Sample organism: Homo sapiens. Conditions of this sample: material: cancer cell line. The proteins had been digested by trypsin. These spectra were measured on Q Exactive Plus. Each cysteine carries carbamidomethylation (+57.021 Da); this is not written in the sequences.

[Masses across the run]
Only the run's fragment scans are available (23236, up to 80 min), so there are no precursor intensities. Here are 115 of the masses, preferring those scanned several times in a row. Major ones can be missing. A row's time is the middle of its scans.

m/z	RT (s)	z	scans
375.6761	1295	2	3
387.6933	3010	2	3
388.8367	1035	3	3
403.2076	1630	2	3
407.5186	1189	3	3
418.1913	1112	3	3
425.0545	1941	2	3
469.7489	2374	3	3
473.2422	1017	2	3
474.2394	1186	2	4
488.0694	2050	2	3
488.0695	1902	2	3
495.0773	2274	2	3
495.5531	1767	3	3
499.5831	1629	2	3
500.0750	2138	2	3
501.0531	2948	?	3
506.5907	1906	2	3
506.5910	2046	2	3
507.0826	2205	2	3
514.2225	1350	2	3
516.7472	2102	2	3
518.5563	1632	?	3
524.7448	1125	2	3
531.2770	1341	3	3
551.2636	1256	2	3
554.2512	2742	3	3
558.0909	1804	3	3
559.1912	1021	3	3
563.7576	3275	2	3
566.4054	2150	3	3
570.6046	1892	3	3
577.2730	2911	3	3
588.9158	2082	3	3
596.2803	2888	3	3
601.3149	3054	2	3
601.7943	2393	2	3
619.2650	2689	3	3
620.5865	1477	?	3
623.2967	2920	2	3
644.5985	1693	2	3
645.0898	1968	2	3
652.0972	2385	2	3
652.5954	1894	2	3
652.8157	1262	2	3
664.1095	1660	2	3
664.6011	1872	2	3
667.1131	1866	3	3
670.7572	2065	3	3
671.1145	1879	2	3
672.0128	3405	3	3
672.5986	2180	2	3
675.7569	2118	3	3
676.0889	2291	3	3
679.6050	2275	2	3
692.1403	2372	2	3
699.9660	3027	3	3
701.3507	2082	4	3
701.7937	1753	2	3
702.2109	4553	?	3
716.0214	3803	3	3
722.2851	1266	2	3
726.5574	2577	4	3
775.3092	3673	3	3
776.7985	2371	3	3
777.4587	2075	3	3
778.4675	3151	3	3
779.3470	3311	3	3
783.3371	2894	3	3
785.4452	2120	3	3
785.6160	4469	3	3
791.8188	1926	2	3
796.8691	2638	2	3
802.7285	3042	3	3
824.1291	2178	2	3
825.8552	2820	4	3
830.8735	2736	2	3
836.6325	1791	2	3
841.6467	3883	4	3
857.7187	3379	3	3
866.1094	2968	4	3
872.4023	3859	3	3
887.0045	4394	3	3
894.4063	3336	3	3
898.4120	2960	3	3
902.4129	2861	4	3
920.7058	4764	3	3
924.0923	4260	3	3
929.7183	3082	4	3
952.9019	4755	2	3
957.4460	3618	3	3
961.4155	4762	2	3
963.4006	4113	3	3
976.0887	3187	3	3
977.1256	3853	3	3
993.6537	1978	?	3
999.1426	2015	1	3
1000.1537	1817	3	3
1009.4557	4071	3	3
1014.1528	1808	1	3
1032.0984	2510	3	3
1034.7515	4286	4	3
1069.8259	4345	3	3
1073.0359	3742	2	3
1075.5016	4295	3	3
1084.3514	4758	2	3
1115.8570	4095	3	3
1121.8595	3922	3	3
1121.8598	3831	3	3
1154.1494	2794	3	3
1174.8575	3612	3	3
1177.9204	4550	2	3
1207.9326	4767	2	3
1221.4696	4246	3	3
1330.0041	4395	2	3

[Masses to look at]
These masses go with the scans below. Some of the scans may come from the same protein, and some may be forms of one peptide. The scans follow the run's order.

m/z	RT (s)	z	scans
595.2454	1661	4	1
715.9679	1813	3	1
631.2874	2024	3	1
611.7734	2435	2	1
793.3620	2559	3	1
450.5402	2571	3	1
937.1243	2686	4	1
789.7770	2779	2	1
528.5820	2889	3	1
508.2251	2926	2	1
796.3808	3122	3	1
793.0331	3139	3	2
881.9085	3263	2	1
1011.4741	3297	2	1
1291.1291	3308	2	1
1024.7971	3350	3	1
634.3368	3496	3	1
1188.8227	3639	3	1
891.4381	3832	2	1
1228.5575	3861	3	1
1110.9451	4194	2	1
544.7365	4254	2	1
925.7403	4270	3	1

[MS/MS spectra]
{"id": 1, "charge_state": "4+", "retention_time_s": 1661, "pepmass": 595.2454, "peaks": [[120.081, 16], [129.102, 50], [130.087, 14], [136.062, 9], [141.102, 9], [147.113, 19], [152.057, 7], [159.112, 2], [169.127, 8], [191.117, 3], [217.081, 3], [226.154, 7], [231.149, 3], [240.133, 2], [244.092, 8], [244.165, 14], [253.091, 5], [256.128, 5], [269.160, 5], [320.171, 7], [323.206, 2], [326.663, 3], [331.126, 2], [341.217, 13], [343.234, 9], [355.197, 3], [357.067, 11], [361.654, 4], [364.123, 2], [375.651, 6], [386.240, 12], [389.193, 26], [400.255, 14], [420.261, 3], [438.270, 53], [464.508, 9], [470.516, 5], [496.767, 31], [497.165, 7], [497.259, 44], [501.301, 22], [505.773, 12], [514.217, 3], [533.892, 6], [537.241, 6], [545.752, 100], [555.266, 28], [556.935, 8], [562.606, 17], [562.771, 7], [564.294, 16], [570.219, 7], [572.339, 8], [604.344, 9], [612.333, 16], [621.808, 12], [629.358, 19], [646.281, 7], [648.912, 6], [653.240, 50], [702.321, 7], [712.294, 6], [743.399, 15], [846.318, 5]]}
Ions assigned:
147.113 → y1
343.234 → y3
400.255 → y4
501.301 → y5
572.339 → y6
629.358 → y7
743.399 → y8
562.771 → y11²⁺
129.102 → y1-H2O
130.087 → y1-NH3
612.333 → y7-NH3
646.281 → b6-H3PO4
364.123 → b6-NH3²⁺
497.165 → b8-NH3²⁺
256.128 → int. TGP
355.197 → int. TGPV
120.081 → imm(F)
Putative peptide: KFAS[+79.9663]DDEHDEHDENGATGPVK, 0.98
Protein: Lupus La protein (SSB, P05455)

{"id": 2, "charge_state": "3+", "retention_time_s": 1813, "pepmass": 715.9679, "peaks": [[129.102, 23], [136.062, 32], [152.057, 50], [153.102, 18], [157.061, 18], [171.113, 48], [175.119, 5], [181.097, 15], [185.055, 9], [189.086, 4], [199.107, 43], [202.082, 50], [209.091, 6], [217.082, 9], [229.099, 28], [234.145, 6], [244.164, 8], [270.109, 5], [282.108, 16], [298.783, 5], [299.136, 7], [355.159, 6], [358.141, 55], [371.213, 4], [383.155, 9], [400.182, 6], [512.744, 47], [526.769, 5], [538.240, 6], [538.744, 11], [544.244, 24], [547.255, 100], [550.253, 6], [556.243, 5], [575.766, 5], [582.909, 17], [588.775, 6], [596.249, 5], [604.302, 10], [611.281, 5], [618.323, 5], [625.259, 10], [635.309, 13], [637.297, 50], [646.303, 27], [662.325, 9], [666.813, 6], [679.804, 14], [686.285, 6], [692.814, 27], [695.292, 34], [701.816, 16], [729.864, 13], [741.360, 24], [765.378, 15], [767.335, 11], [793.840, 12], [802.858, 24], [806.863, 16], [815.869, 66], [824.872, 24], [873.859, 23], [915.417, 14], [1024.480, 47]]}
Ions assigned:
234.145 → y2
604.302 → y5
741.360 → y6
1024.480 → y9
512.744 → y9²⁺
596.249 → y10²⁺
695.292 → y12²⁺
873.859 → y15²⁺
202.082 → b2
299.136 → b3
400.182 → b4
129.102 → y1-H2O
547.255 → y10-H3PO4²⁺
646.303 → y12-H3PO4²⁺
686.285 → y12-H2O²⁺
824.872 → y15-H3PO4²⁺
185.055 → b2-NH3
282.108 → b3-NH3
383.155 → b4-NH3
358.141 → int. PME
556.243 → int. PTPME
Putative peptide: SNPTPMEPTS[+79.9663]PGEHQQNSK, 0.98
Protein: Protein FAM193A (FAM193A, P78312)

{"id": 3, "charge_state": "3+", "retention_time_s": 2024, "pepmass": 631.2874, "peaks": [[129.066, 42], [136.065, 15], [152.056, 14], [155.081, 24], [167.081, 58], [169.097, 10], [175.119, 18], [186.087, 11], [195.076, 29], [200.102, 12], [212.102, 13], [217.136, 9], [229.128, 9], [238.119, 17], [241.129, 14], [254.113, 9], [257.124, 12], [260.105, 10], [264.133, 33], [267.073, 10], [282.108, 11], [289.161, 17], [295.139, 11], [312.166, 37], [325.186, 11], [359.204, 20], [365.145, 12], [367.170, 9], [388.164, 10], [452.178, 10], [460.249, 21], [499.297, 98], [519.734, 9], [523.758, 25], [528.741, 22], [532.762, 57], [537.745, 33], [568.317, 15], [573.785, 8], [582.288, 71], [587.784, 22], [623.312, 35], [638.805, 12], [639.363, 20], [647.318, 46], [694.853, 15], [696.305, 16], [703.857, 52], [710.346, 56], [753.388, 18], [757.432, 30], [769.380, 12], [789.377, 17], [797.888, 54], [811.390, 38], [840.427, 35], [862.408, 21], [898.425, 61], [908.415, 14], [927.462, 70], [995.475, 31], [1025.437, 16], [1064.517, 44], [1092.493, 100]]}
Ions assigned:
175.119 → y1
289.161 → y2
499.297 → y4
1025.437 → y9
696.305 → y12²⁺
129.066 → b2
200.102 → b3
257.124 → b4
388.164 → b5
568.317 → y5-H3PO4
840.427 → y8-H3PO4
927.462 → y9-H3PO4
1064.517 → y10-H3PO4
532.762 → y10-H3PO4²⁺
647.318 → y12-H3PO4²⁺
703.857 → y13-H3PO4²⁺
769.380 → y14-H3PO4²⁺
797.888 → y15-H3PO4²⁺
229.128 → a4
186.087 → int. GAG
260.105 → int. AGM
325.186 → int. PIN
367.170 → int. TQH
Putative peptide: AGAGMITQHSSNAS[+79.9663]PINR, 0.99
Protein: SAFB-like transcription modulator (SLTM, Q9NWH9)

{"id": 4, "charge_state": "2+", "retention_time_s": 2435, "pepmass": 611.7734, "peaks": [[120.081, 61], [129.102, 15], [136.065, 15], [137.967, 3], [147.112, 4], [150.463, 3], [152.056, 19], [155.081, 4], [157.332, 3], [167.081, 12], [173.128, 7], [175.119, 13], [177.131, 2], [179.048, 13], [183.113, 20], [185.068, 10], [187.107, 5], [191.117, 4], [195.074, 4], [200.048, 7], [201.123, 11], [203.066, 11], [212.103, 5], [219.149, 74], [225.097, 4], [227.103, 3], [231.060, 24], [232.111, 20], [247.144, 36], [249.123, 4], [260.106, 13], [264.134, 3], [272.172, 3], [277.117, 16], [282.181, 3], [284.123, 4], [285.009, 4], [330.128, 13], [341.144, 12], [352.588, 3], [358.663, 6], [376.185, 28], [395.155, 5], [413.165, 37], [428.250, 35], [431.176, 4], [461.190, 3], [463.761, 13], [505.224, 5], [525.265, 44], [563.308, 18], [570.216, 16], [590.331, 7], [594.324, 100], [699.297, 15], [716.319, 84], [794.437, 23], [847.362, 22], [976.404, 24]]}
Ions assigned:
147.112 → y1
505.224 → y4
716.319 → y6
358.663 → y6²⁺
976.404 → y8
247.144 → b2
376.185 → b3
847.362 → b7
129.102 → y1-H2O
699.297 → y6-NH3
219.149 → a2
341.144 → int. PNE
570.216 → int. PNEND
120.081 → imm(F)
Putative peptide: VFEMPNENDK, 0.99
Protein: Vesicle-associated membrane protein-associated protein A (VAPA, Q9P0L0)

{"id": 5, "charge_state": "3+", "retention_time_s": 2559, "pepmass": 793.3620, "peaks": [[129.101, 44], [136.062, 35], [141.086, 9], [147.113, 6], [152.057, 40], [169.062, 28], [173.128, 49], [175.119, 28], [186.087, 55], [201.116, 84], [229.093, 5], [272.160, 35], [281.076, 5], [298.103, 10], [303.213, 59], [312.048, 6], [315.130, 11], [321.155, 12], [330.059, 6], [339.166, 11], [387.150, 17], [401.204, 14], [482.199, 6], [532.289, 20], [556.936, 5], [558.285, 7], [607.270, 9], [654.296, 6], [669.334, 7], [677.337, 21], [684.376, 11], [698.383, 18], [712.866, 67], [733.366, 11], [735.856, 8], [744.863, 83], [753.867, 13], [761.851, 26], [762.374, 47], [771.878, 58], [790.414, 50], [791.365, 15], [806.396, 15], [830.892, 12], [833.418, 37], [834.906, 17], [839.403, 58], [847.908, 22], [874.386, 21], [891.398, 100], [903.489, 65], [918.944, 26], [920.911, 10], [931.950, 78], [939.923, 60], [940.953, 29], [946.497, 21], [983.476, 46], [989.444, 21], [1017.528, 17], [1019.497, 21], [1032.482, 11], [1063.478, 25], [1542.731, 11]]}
Ions assigned:
147.113 → y1
903.489 → y9
669.334 → y12²⁺
733.366 → y14²⁺
839.403 → y16²⁺
1032.482 → y20²⁺
186.087 → b2
315.130 → b3
129.101 → y1-H2O
684.376 → y14-H3PO4²⁺
790.414 → y16-H3PO4²⁺
830.892 → y16-NH3²⁺
169.062 → b2-NH3
298.103 → b3-NH3
387.150 → int. PSSD
Putative peptide: GQEPSSDPDGAPRT[+79.9663]PPGVTFSAK, 0.80 or other, 0.20
Protein: Ras-related protein Rab-44 (RAB44, Q7Z6P3), if the peptide is right

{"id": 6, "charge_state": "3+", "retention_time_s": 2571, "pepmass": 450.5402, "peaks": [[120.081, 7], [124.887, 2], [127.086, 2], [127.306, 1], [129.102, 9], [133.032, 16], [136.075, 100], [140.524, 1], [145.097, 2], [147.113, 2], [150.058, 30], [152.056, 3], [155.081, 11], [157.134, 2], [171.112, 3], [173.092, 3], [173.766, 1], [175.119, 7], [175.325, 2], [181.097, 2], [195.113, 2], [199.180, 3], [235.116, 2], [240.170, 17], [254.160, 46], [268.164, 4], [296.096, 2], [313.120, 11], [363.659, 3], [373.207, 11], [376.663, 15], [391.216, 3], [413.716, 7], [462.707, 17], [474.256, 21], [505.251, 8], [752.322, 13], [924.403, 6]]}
Ions assigned:
150.058 → y1
313.120 → y2
254.160 → b2
391.216 → b3
924.403 → b8
462.707 → b8²⁺
373.207 → b3-H2O
474.256 → b4-H3PO4
752.322 → b6-H2O
376.663 → b6-H2O²⁺
413.716 → b8-H3PO4²⁺
127.086 → int. PG-CO
155.081 → int. PG
171.112 → int. GI
235.116 → int. PH
268.164 → int. PGI
136.075 → imm(Y)
Putative peptide: RPHT[+79.9663]PTPGIYM, 0.90 or RPHTPT[+79.9663]PGIYM, 0.05
The fragments leave the site open.
Protein: Transformer-2 protein homolog beta (TRA2B, P62995)

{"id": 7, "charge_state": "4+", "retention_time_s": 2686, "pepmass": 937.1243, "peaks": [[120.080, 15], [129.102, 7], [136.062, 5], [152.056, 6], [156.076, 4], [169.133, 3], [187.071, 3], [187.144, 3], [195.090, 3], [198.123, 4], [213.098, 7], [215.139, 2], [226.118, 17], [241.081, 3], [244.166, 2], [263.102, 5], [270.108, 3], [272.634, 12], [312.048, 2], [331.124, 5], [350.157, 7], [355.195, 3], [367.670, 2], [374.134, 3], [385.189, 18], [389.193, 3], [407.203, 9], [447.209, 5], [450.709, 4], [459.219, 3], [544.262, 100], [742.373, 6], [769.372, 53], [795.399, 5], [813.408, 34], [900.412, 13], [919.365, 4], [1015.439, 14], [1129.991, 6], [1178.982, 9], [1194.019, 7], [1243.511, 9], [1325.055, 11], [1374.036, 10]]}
Ions assigned: nothing assigned
Putative peptide: unknown

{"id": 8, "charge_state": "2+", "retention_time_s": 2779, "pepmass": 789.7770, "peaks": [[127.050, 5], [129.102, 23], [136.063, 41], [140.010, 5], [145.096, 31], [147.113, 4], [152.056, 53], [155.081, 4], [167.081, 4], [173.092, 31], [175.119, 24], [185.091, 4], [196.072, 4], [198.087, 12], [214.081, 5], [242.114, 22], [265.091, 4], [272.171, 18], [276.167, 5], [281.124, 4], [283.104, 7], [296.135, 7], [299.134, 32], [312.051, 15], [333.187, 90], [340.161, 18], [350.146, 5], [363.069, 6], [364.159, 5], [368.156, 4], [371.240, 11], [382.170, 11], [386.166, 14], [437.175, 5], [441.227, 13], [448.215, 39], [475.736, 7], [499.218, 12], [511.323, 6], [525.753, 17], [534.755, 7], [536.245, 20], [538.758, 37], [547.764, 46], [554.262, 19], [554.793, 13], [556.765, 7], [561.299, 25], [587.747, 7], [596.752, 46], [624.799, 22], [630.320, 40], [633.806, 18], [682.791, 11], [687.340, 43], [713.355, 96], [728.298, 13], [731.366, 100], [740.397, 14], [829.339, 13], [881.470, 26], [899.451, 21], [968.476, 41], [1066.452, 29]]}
Ions assigned:
175.119 → y1
276.167 → y2
333.187 → y3
448.215 → y4
561.299 → y5
728.298 → y6
829.339 → y7
173.092 → b2
630.320 → y6-H3PO4
731.366 → y7-H3PO4
499.218 → y9-H3PO4²⁺
155.081 → b2-H2O
242.114 → b3-H3PO4
299.134 → b4-H3PO4
386.166 → b5-H3PO4
145.096 → a2
Putative peptide: TAS[+79.9663]GSS[+79.9663]VTS[+79.9663]LDGTR, 0.75 or TASGS[+79.9663]S[+79.9663]VTS[+79.9663]LDGTR, 0.10 or TAS[+79.9663]GS[+79.9663]SVTS[+79.9663]LDGTR, 0.05
The fragments leave the site open.
Protein: Protein NDRG1 (NDRG1, Q92597)

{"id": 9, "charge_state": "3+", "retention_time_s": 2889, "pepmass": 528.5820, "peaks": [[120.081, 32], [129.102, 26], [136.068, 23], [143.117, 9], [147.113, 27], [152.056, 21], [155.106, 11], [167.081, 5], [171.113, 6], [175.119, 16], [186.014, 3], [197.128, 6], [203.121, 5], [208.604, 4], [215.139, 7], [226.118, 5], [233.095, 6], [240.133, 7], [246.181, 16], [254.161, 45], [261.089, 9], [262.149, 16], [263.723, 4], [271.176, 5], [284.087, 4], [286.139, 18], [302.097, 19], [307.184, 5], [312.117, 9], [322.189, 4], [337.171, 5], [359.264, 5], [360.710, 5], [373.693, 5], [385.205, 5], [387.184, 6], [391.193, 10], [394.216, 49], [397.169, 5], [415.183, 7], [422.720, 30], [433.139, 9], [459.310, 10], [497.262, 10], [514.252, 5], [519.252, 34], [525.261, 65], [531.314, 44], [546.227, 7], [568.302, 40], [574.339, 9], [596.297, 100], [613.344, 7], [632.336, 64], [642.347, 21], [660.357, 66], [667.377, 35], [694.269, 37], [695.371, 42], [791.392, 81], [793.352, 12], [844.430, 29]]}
Ions assigned:
147.113 → y1
246.181 → y2
359.264 → y3
531.314 → y5
660.357 → y6
791.392 → y7
254.161 → b2
312.117 → b5²⁺
694.269 → b6
793.352 → b7
397.169 → b7²⁺
129.102 → y1-H2O
642.347 → y6-H2O
307.184 → b3-H2O
394.216 → b4-H3PO4
525.261 → b5-H3PO4
596.297 → b6-H3PO4
695.371 → b7-H3PO4
143.117 → int. AV-CO
171.113 → int. AV
233.095 → int. ME-CO
261.089 → int. ME
284.087 → int. EGD-H2O
286.139 → int. GDL
302.097 → int. EGD
385.205 → int. GDLV
415.183 → int. EGDL
433.139 → int. MEGD
Putative peptide: RPAS[+79.9663]MAVMEGDLVK, 0.99
Protein: Rho GTPase-activating protein 17 (ARHGAP17, Q68EM7)

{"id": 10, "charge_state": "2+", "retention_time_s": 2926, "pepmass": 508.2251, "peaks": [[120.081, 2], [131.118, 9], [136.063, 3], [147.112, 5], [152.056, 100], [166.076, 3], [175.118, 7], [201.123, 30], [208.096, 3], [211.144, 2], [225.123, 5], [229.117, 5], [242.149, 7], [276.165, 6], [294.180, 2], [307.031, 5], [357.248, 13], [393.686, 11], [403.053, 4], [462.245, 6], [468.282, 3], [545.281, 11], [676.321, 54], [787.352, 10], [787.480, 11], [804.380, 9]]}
Ions assigned:
175.118 → y1
276.165 → y2
462.245 → y3
242.149 → b2
545.281 → y4-H3PO4
676.321 → y5-H3PO4
804.380 → y6-H3PO4
225.123 → b2-NH3
Putative peptide: IQMT[+79.9663]WTR, 0.95
Protein: Solute carrier family 12 member 4 (SLC12A4, Q9UP95)

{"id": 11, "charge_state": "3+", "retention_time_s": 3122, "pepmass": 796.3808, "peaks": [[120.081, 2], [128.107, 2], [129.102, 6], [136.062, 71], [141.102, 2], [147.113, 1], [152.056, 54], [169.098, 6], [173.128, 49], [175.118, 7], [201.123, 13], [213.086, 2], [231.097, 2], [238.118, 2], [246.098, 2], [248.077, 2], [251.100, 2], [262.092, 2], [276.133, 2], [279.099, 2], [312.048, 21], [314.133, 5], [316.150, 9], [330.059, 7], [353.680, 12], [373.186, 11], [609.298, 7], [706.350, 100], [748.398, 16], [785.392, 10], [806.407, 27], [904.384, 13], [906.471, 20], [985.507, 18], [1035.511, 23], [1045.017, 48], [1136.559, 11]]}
Ions assigned:
175.118 → y1
609.298 → y5
706.350 → y6
353.680 → y6²⁺
906.471 → y8
1035.511 → y9
1136.559 → y10
201.123 → b2
316.150 → b3
748.398 → b6
373.186 → y3-H2O
1045.017 → y19-H3PO4²⁺
985.507 → b9-H3PO4
173.128 → a2
141.102 → int. PA-CO
169.098 → int. PA
213.086 → int. TE-H2O
231.097 → int. TE
251.100 → int. DY-CO
279.099 → int. DY
120.081 → imm(F)
Putative peptide: TVDYIRPAS[+79.9663]PATETVPAFSER, 0.99
Protein: Staphylococcal nuclease domain-containing protein 1 (SND1, Q7KZF4)

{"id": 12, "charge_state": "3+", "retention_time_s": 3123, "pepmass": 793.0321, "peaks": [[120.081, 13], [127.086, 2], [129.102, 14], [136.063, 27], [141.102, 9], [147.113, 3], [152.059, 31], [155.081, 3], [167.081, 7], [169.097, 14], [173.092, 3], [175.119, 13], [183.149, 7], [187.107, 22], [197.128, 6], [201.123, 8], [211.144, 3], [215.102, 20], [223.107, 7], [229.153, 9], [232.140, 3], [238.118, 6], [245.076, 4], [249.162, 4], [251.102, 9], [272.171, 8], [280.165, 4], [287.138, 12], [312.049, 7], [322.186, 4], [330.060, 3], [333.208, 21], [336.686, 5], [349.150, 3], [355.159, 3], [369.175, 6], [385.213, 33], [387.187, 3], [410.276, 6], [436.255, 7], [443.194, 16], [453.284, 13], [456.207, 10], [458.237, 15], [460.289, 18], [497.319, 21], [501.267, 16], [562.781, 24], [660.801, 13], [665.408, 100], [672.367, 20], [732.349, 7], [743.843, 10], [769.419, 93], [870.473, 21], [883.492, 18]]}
Ions assigned:
175.119 → y1
460.289 → y4
672.367 → y6
336.686 → y6²⁺
769.419 → y7
385.213 → y7²⁺
870.473 → y8
215.102 → b2
387.187 → b4
369.175 → b4-H2O
456.207 → b5-H2O
187.107 → a2
Putative peptide: DVATSPIS[+79.9663]PTENNTTPPDALTR, 0.45 or DVATS[+79.9663]PISPTENNTTPPDALTR, 0.35 or DVATSPISPT[+79.9663]ENNTTPPDALTR, 0.05 or DVATSPISPTENNT[+79.9663]TPPDALTR, 0.05
The fragments leave the site open.
Protein: Serine/threonine-protein kinase PAK 1 (PAK1, Q13153)

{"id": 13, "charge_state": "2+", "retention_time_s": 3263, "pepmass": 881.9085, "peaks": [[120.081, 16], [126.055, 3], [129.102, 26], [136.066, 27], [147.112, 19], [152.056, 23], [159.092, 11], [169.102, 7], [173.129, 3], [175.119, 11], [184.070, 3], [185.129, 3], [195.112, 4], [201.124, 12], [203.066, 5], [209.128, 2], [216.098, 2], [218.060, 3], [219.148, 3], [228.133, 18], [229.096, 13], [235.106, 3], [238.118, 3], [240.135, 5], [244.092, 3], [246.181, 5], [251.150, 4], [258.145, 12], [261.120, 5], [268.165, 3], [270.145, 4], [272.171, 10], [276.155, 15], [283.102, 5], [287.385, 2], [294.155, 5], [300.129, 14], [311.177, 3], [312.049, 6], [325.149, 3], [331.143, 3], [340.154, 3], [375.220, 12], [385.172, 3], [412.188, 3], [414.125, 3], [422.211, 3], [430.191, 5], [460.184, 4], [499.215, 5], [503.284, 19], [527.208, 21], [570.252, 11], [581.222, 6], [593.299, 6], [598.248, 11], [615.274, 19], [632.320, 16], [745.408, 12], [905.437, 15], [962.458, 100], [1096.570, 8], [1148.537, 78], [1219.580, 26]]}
Ions assigned:
147.112 → y1
276.155 → y2
375.220 → y3
503.284 → y4
632.320 → y5
745.408 → y6
905.437 → y7
962.458 → y8
1148.537 → y9
1219.580 → y10
203.066 → b2
430.191 → b4
615.274 → b6
129.102 → y1-H2O
258.145 → y2-H2O
412.188 → b4-H2O
527.208 → b5-NH3
598.248 → b6-NH3
218.060 → int. GC
228.133 → int. IN
300.129 → int. NNA
331.143 → int. GCL
460.184 → int. GCLE
159.092 → imm(W)
Putative peptide: SDINNAWGCLEQVEK, 0.99
Protein: Alpha-actinin-1 (ACTN1, P12814)

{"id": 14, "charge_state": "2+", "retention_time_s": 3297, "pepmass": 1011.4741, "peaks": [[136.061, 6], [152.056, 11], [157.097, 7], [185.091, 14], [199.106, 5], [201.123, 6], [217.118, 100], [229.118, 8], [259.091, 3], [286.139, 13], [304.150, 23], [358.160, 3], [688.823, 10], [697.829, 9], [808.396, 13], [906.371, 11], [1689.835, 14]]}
Ions assigned:
217.118 → y2
304.150 → y3
229.118 → b2
358.160 → b3
906.371 → b8
199.106 → y2-H2O
286.139 → y3-H2O
808.396 → b8-H3PO4
697.829 → b14-H3PO4²⁺
201.123 → a2
157.097 → int. PS-CO
185.091 → int. PS
259.091 → int. EE
Putative peptide: VEEAS[+79.9663]PGRPSSVDTLLSPT, 0.90
Protein: Heat shock factor protein 1 (HSF1, Q00613)

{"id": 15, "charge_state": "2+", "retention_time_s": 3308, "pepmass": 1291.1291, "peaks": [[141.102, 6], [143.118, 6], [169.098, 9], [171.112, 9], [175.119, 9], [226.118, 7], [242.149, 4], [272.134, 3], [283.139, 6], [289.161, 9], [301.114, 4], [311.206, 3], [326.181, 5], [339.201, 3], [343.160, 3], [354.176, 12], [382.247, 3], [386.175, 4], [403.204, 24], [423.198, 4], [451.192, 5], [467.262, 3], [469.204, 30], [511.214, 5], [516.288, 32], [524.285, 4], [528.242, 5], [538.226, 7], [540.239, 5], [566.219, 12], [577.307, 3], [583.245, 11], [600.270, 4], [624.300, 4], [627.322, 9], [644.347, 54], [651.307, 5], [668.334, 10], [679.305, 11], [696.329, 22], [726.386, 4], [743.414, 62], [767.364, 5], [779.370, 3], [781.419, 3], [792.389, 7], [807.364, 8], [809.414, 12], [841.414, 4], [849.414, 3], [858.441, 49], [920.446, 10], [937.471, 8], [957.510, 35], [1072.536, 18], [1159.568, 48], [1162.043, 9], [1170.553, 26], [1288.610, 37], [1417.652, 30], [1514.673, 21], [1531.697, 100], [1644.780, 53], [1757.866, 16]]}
Ions assigned: nothing assigned
Putative peptide: no confident match

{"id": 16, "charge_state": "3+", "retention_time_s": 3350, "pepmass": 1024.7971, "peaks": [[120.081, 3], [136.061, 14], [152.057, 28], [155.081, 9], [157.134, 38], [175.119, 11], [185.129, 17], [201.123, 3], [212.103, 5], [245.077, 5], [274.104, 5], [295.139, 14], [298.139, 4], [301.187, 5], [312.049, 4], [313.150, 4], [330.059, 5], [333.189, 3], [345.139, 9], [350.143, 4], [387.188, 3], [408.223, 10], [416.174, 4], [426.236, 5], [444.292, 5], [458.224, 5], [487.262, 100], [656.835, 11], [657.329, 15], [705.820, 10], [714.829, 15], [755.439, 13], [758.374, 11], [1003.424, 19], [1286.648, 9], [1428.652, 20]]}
Ions assigned:
175.119 → y1
333.189 → y3
487.262 → y5
1003.424 → y9
1428.652 → y14
714.829 → y14²⁺
185.129 → b2
387.188 → b4
458.224 → b5
758.374 → y8-H3PO4
705.820 → y14-H2O²⁺
157.134 → a2
155.081 → int. PG
201.123 → int. IS
212.103 → int. PGG
274.104 → int. SDA
313.150 → int. TPGG
345.139 → int. SDAA
350.143 → int. PHD
426.236 → int. PGGTL
120.081 → imm(F)
Putative peptide: AISDAAQLPHDYCTTPGGTLFSTT[+79.9663]PGGTR, 0.40 or AISDAAQLPHDYCTTPGGTLFS[+79.9663]TTPGGTR, 0.35 or AISDAAQLPHDYCTTPGGTLFST[+79.9663]TPGGTR, 0.15
The fragments leave the site open.
Protein: Eukaryotic translation initiation factor 4E-binding protein 2 (EIF4EBP2, Q13542)

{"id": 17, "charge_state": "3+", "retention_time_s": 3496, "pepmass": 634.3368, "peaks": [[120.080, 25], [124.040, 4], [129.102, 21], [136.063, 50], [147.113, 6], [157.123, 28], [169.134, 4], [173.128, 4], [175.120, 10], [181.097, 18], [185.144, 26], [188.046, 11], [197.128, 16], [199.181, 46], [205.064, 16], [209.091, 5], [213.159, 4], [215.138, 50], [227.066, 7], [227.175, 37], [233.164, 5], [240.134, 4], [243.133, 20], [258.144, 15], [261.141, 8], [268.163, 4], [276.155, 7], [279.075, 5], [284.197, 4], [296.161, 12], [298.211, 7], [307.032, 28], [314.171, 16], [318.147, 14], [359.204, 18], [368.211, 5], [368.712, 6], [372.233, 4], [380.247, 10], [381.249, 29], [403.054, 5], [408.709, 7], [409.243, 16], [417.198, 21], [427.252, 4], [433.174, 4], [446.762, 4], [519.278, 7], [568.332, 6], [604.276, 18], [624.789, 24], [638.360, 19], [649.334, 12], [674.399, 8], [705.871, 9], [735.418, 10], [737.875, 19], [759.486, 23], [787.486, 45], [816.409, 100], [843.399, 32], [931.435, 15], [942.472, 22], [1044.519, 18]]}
Ions assigned:
147.113 → y1
276.155 → y2
519.278 → y4
816.409 → y7
408.709 → y7²⁺
931.435 → y8
1044.519 → y9
624.789 → y11²⁺
737.875 → y13²⁺
243.133 → b2
314.171 → b3
427.252 → b4
129.102 → y1-H2O
258.144 → y2-H2O
705.871 → y13-CH4SO²⁺
296.161 → b3-H2O
409.243 → b4-H2O
215.138 → a2
284.197 → int. LLG
298.211 → int. LAI
318.147 → int. LGM[+15.9949]
433.174 → int. GM[+15.9949]LD
Putative peptide: ELAILLGM[+15.9949]LDPAEKDEK, 0.99
Protein: Peroxiredoxin-6 (PRDX6, P30041)

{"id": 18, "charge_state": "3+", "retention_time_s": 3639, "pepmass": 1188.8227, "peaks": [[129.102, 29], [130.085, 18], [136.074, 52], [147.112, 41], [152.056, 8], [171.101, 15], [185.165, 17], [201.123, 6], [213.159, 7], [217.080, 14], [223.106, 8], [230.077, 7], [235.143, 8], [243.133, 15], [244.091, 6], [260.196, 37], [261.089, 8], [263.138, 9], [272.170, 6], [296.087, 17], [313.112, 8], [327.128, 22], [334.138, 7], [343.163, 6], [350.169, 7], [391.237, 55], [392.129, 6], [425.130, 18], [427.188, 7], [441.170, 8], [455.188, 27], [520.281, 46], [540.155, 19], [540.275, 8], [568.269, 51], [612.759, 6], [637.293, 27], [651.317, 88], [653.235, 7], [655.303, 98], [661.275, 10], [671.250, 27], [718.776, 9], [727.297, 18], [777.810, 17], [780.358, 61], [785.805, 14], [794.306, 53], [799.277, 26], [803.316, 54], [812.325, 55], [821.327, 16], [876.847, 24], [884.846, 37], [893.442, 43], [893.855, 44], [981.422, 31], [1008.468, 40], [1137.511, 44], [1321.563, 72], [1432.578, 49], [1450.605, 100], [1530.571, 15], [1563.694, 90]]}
Ions assigned:
147.112 → y1
260.196 → y2
391.237 → y3
520.281 → y4
651.317 → y5
780.358 → y6
893.442 → y7
1008.468 → y8
1137.511 → y9
455.188 → b4
568.269 → b5
655.303 → b6
981.422 → b9
612.759 → b11²⁺
727.297 → b13²⁺
777.810 → b14²⁺
821.327 → b15²⁺
129.102 → y1-H2O
130.085 → y1-NH3
1321.563 → y11-H3PO4
1450.605 → y12-H3PO4
1530.571 → y12-H2O
1563.694 → y13-H3PO4
637.293 → b6-H2O
718.776 → b13-NH3²⁺
812.325 → b15-H2O²⁺
893.855 → b16-H2O²⁺
427.188 → a4
540.275 → a5
185.165 → int. VI-CO
201.123 → int. LS
213.159 → int. VI
217.080 → int. DT
230.077 → int. ND
235.143 → int. YV-CO
243.133 → int. IE
244.091 → int. NE
261.089 → int. EM
263.138 → int. YV
327.128 → int. PND
350.169 → int. SYV
392.129 → int. MEM
441.170 → int. PNDN
136.074 → imm(Y)
Putative peptide: STEHLSPNDNENDTSYVIES[+79.9663]DEDLEMEMLK, 0.99
Protein: Bifunctional 3'-5' exonuclease/ATP-dependent helicase WRN (WRN, Q14191)

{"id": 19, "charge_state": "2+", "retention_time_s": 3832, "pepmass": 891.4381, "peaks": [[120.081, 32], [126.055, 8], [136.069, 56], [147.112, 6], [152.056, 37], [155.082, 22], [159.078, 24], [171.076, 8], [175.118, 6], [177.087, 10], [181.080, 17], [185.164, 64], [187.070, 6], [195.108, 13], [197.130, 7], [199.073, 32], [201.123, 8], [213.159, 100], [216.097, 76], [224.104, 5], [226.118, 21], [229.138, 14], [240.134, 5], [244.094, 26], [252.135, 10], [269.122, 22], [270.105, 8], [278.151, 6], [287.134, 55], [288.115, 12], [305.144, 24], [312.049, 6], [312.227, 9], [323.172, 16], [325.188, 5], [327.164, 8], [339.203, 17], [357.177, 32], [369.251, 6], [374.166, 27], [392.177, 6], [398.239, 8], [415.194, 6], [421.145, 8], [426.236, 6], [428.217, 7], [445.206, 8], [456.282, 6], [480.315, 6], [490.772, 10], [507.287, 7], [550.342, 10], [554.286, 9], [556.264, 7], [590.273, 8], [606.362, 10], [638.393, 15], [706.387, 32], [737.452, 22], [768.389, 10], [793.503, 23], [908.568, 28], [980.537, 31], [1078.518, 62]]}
Ions assigned:
177.087 → y2
305.144 → y3
392.177 → y4
213.159 → b2
312.227 → b3
369.251 → b4
456.282 → b5
1078.518 → b10
159.078 → y2-H2O
287.134 → y3-H2O
288.115 → y3-NH3
374.166 → y4-H2O
445.206 → y5-H2O
638.393 → b7-H3PO4
737.452 → b8-H3PO4
980.537 → b10-H3PO4
185.164 → a2
357.177 → int. QDL
415.194 → int. QASQ
428.217 → int. DLQA
Putative peptide: VIVGSLS[+79.9663]VQDLQASQSA, 0.98
Protein: Metal cation symporter ZIP14 (SLC39A14, Q15043)

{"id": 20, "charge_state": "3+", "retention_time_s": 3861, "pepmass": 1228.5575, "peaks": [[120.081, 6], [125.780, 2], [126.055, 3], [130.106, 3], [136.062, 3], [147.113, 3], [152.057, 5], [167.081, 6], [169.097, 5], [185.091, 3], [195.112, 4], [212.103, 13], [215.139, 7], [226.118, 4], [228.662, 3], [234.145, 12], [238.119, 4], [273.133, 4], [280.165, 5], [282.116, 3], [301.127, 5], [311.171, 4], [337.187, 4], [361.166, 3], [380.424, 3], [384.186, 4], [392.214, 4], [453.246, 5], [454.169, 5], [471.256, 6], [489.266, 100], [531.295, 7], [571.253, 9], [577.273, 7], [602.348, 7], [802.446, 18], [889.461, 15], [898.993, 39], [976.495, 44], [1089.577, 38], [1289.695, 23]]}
Ions assigned:
147.113 → y1
234.145 → y2
392.214 → y4
489.266 → y5
602.348 → y6
889.461 → y9
976.495 → y10
1089.577 → y11
1289.695 → y13
301.127 → b2
471.256 → y5-H2O
273.133 → a2
167.081 → int. PS-H2O
185.091 → int. PS
212.103 → int. NP
453.246 → int. PNLQ
Putative peptide: NWEDNTEKLEDAESS[+79.9663]NPNLQSLLSTDALPSASK, 0.40 or NWEDNTEKLEDAES[+79.9663]SNPNLQSLLSTDALPSASK, 0.35 or NWEDNT[+79.9663]EKLEDAESSNPNLQSLLSTDALPSASK, 0.15
The fragments leave the site open.
Protein: Histone chaperone ASF1A (ASF1A, Q9Y294)

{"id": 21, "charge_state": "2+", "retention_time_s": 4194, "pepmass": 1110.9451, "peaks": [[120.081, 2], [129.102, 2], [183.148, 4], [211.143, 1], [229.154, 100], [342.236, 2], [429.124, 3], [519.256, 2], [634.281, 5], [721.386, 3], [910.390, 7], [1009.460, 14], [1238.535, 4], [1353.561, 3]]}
Ions assigned:
229.154 → y2
342.236 → y3
519.256 → b5
634.281 → b6
910.390 → b8
1009.460 → b9
1238.535 → b11
1353.561 → b12
211.143 → y2-H2O
120.081 → imm(F)
Putative peptide: KGGEFDEFVNDDT[+79.9663]DDDLPI, 0.90
Protein: RNA polymerase-associated protein CTR9 homolog (CTR9, Q6PD62)

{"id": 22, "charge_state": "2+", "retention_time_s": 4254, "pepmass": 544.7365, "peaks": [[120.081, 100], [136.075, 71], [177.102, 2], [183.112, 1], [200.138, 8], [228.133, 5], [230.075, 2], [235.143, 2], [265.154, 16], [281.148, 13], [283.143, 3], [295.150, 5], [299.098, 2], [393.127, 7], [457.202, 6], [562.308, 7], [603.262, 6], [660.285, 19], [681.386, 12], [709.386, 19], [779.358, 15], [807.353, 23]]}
Ions assigned:
265.154 → y2
228.133 → b2
457.202 → b4
200.138 → a2
120.081 → imm(F)
Putative peptide: NLNDSS[+79.9663]LFV, 0.35 or NLNDS[+79.9663]SLFV, 0.30 or other, 0.35
The fragments leave the site open.
Protein: CCAAT/enhancer-binding protein zeta (CEBPZ, Q03701), if the peptide is right

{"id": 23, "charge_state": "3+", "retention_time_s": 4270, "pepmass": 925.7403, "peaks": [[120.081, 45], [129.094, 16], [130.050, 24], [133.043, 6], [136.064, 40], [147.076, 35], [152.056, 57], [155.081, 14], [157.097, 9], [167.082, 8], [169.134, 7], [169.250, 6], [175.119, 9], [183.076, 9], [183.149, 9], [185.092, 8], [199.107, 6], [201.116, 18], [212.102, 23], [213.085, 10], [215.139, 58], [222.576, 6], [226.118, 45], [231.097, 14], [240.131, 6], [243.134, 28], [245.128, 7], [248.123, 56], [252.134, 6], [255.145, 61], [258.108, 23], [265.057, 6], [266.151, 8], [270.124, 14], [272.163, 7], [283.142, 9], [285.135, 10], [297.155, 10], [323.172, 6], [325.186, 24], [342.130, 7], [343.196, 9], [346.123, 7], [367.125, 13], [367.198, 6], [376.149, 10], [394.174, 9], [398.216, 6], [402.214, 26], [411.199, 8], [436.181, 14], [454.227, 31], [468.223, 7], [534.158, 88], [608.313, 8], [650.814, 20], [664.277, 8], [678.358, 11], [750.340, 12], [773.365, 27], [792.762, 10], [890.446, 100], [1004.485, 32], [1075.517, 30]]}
Ions assigned:
255.145 → y2
402.214 → y3
678.358 → y5
890.446 → y7
1004.485 → y8
1075.517 → y9
650.814 → y11²⁺
258.108 → b3
183.076 → b2-H2O
454.227 → b5-H3PO4
212.102 → int. GGP
283.142 → int. GPQ
297.155 → int. PQA
376.149 → int. PDY
398.216 → int. LFH
411.199 → int. PQAN
773.365 → int. PDYLFH
120.081 → imm(F)
Putative peptide: EAGLT[+79.9663]PSPGDPMAGGGPQANPDYLFHV, 0.55 or EAGLTPS[+79.9663]PGDPMAGGGPQANPDYLFHV, 0.35
The fragments leave the site open.
Protein: Ras-related protein Rab-44 (RAB44, Q7Z6P3)

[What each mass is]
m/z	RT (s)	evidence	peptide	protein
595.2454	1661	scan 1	KFAS[+79.9663]DDEHDEHDENGATGPVK	SSB
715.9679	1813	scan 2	SNPTPMEPTS[+79.9663]PGEHQQNSK	FAM193A
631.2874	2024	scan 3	AGAGMITQHSSNAS[+79.9663]PINR	SLTM
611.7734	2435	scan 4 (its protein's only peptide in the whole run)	VFEMPNENDK	VAPA (rests on one peptide)
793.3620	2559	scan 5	GQEPSSDPDGAPRT[+79.9663]PPGVTFSAK (uncertain)	RAB44, if the peptide is right
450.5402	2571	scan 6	RPHT[+79.9663]PTPGIYM (site uncertain)	TRA2B
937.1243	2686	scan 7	no label	-
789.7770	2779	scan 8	TAS[+79.9663]GSS[+79.9663]VTS[+79.9663]LDGTR (site uncertain)	NDRG1
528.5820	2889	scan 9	RPAS[+79.9663]MAVMEGDLVK	ARHGAP17
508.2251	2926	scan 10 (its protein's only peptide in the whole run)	IQMT[+79.9663]WTR	SLC12A4 (rests on one peptide)
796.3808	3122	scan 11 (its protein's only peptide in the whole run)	TVDYIRPAS[+79.9663]PATETVPAFSER	SND1 (rests on one peptide)
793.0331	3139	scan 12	DVATSPIS[+79.9663]PTENNTTPPDALTR (site uncertain)	PAK1
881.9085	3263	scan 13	SDINNAWGCLEQVEK	ACTN1
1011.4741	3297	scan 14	VEEAS[+79.9663]PGRPSSVDTLLSPT	HSF1
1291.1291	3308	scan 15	no label	-
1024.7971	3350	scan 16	AISDAAQLPHDYCTTPGGTLFSTT[+79.9663]PGGTR (site uncertain)	EIF4EBP2
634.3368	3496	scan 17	ELAILLGM[+15.9949]LDPAEKDEK	PRDX6
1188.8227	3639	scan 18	STEHLSPNDNENDTSYVIES[+79.9663]DEDLEMEMLK	WRN
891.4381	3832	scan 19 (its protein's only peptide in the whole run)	VIVGSLS[+79.9663]VQDLQASQSA	SLC39A14 (rests on one peptide)
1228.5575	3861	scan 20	NWEDNTEKLEDAESS[+79.9663]NPNLQSLLSTDALPSASK (site uncertain)	ASF1A
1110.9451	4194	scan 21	KGGEFDEFVNDDT[+79.9663]DDDLPI	CTR9
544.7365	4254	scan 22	NLNDSS[+79.9663]LFV (only a guess)	CEBPZ, if the peptide is right
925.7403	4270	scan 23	EAGLT[+79.9663]PSPGDPMAGGGPQANPDYLFHV (site uncertain)	RAB44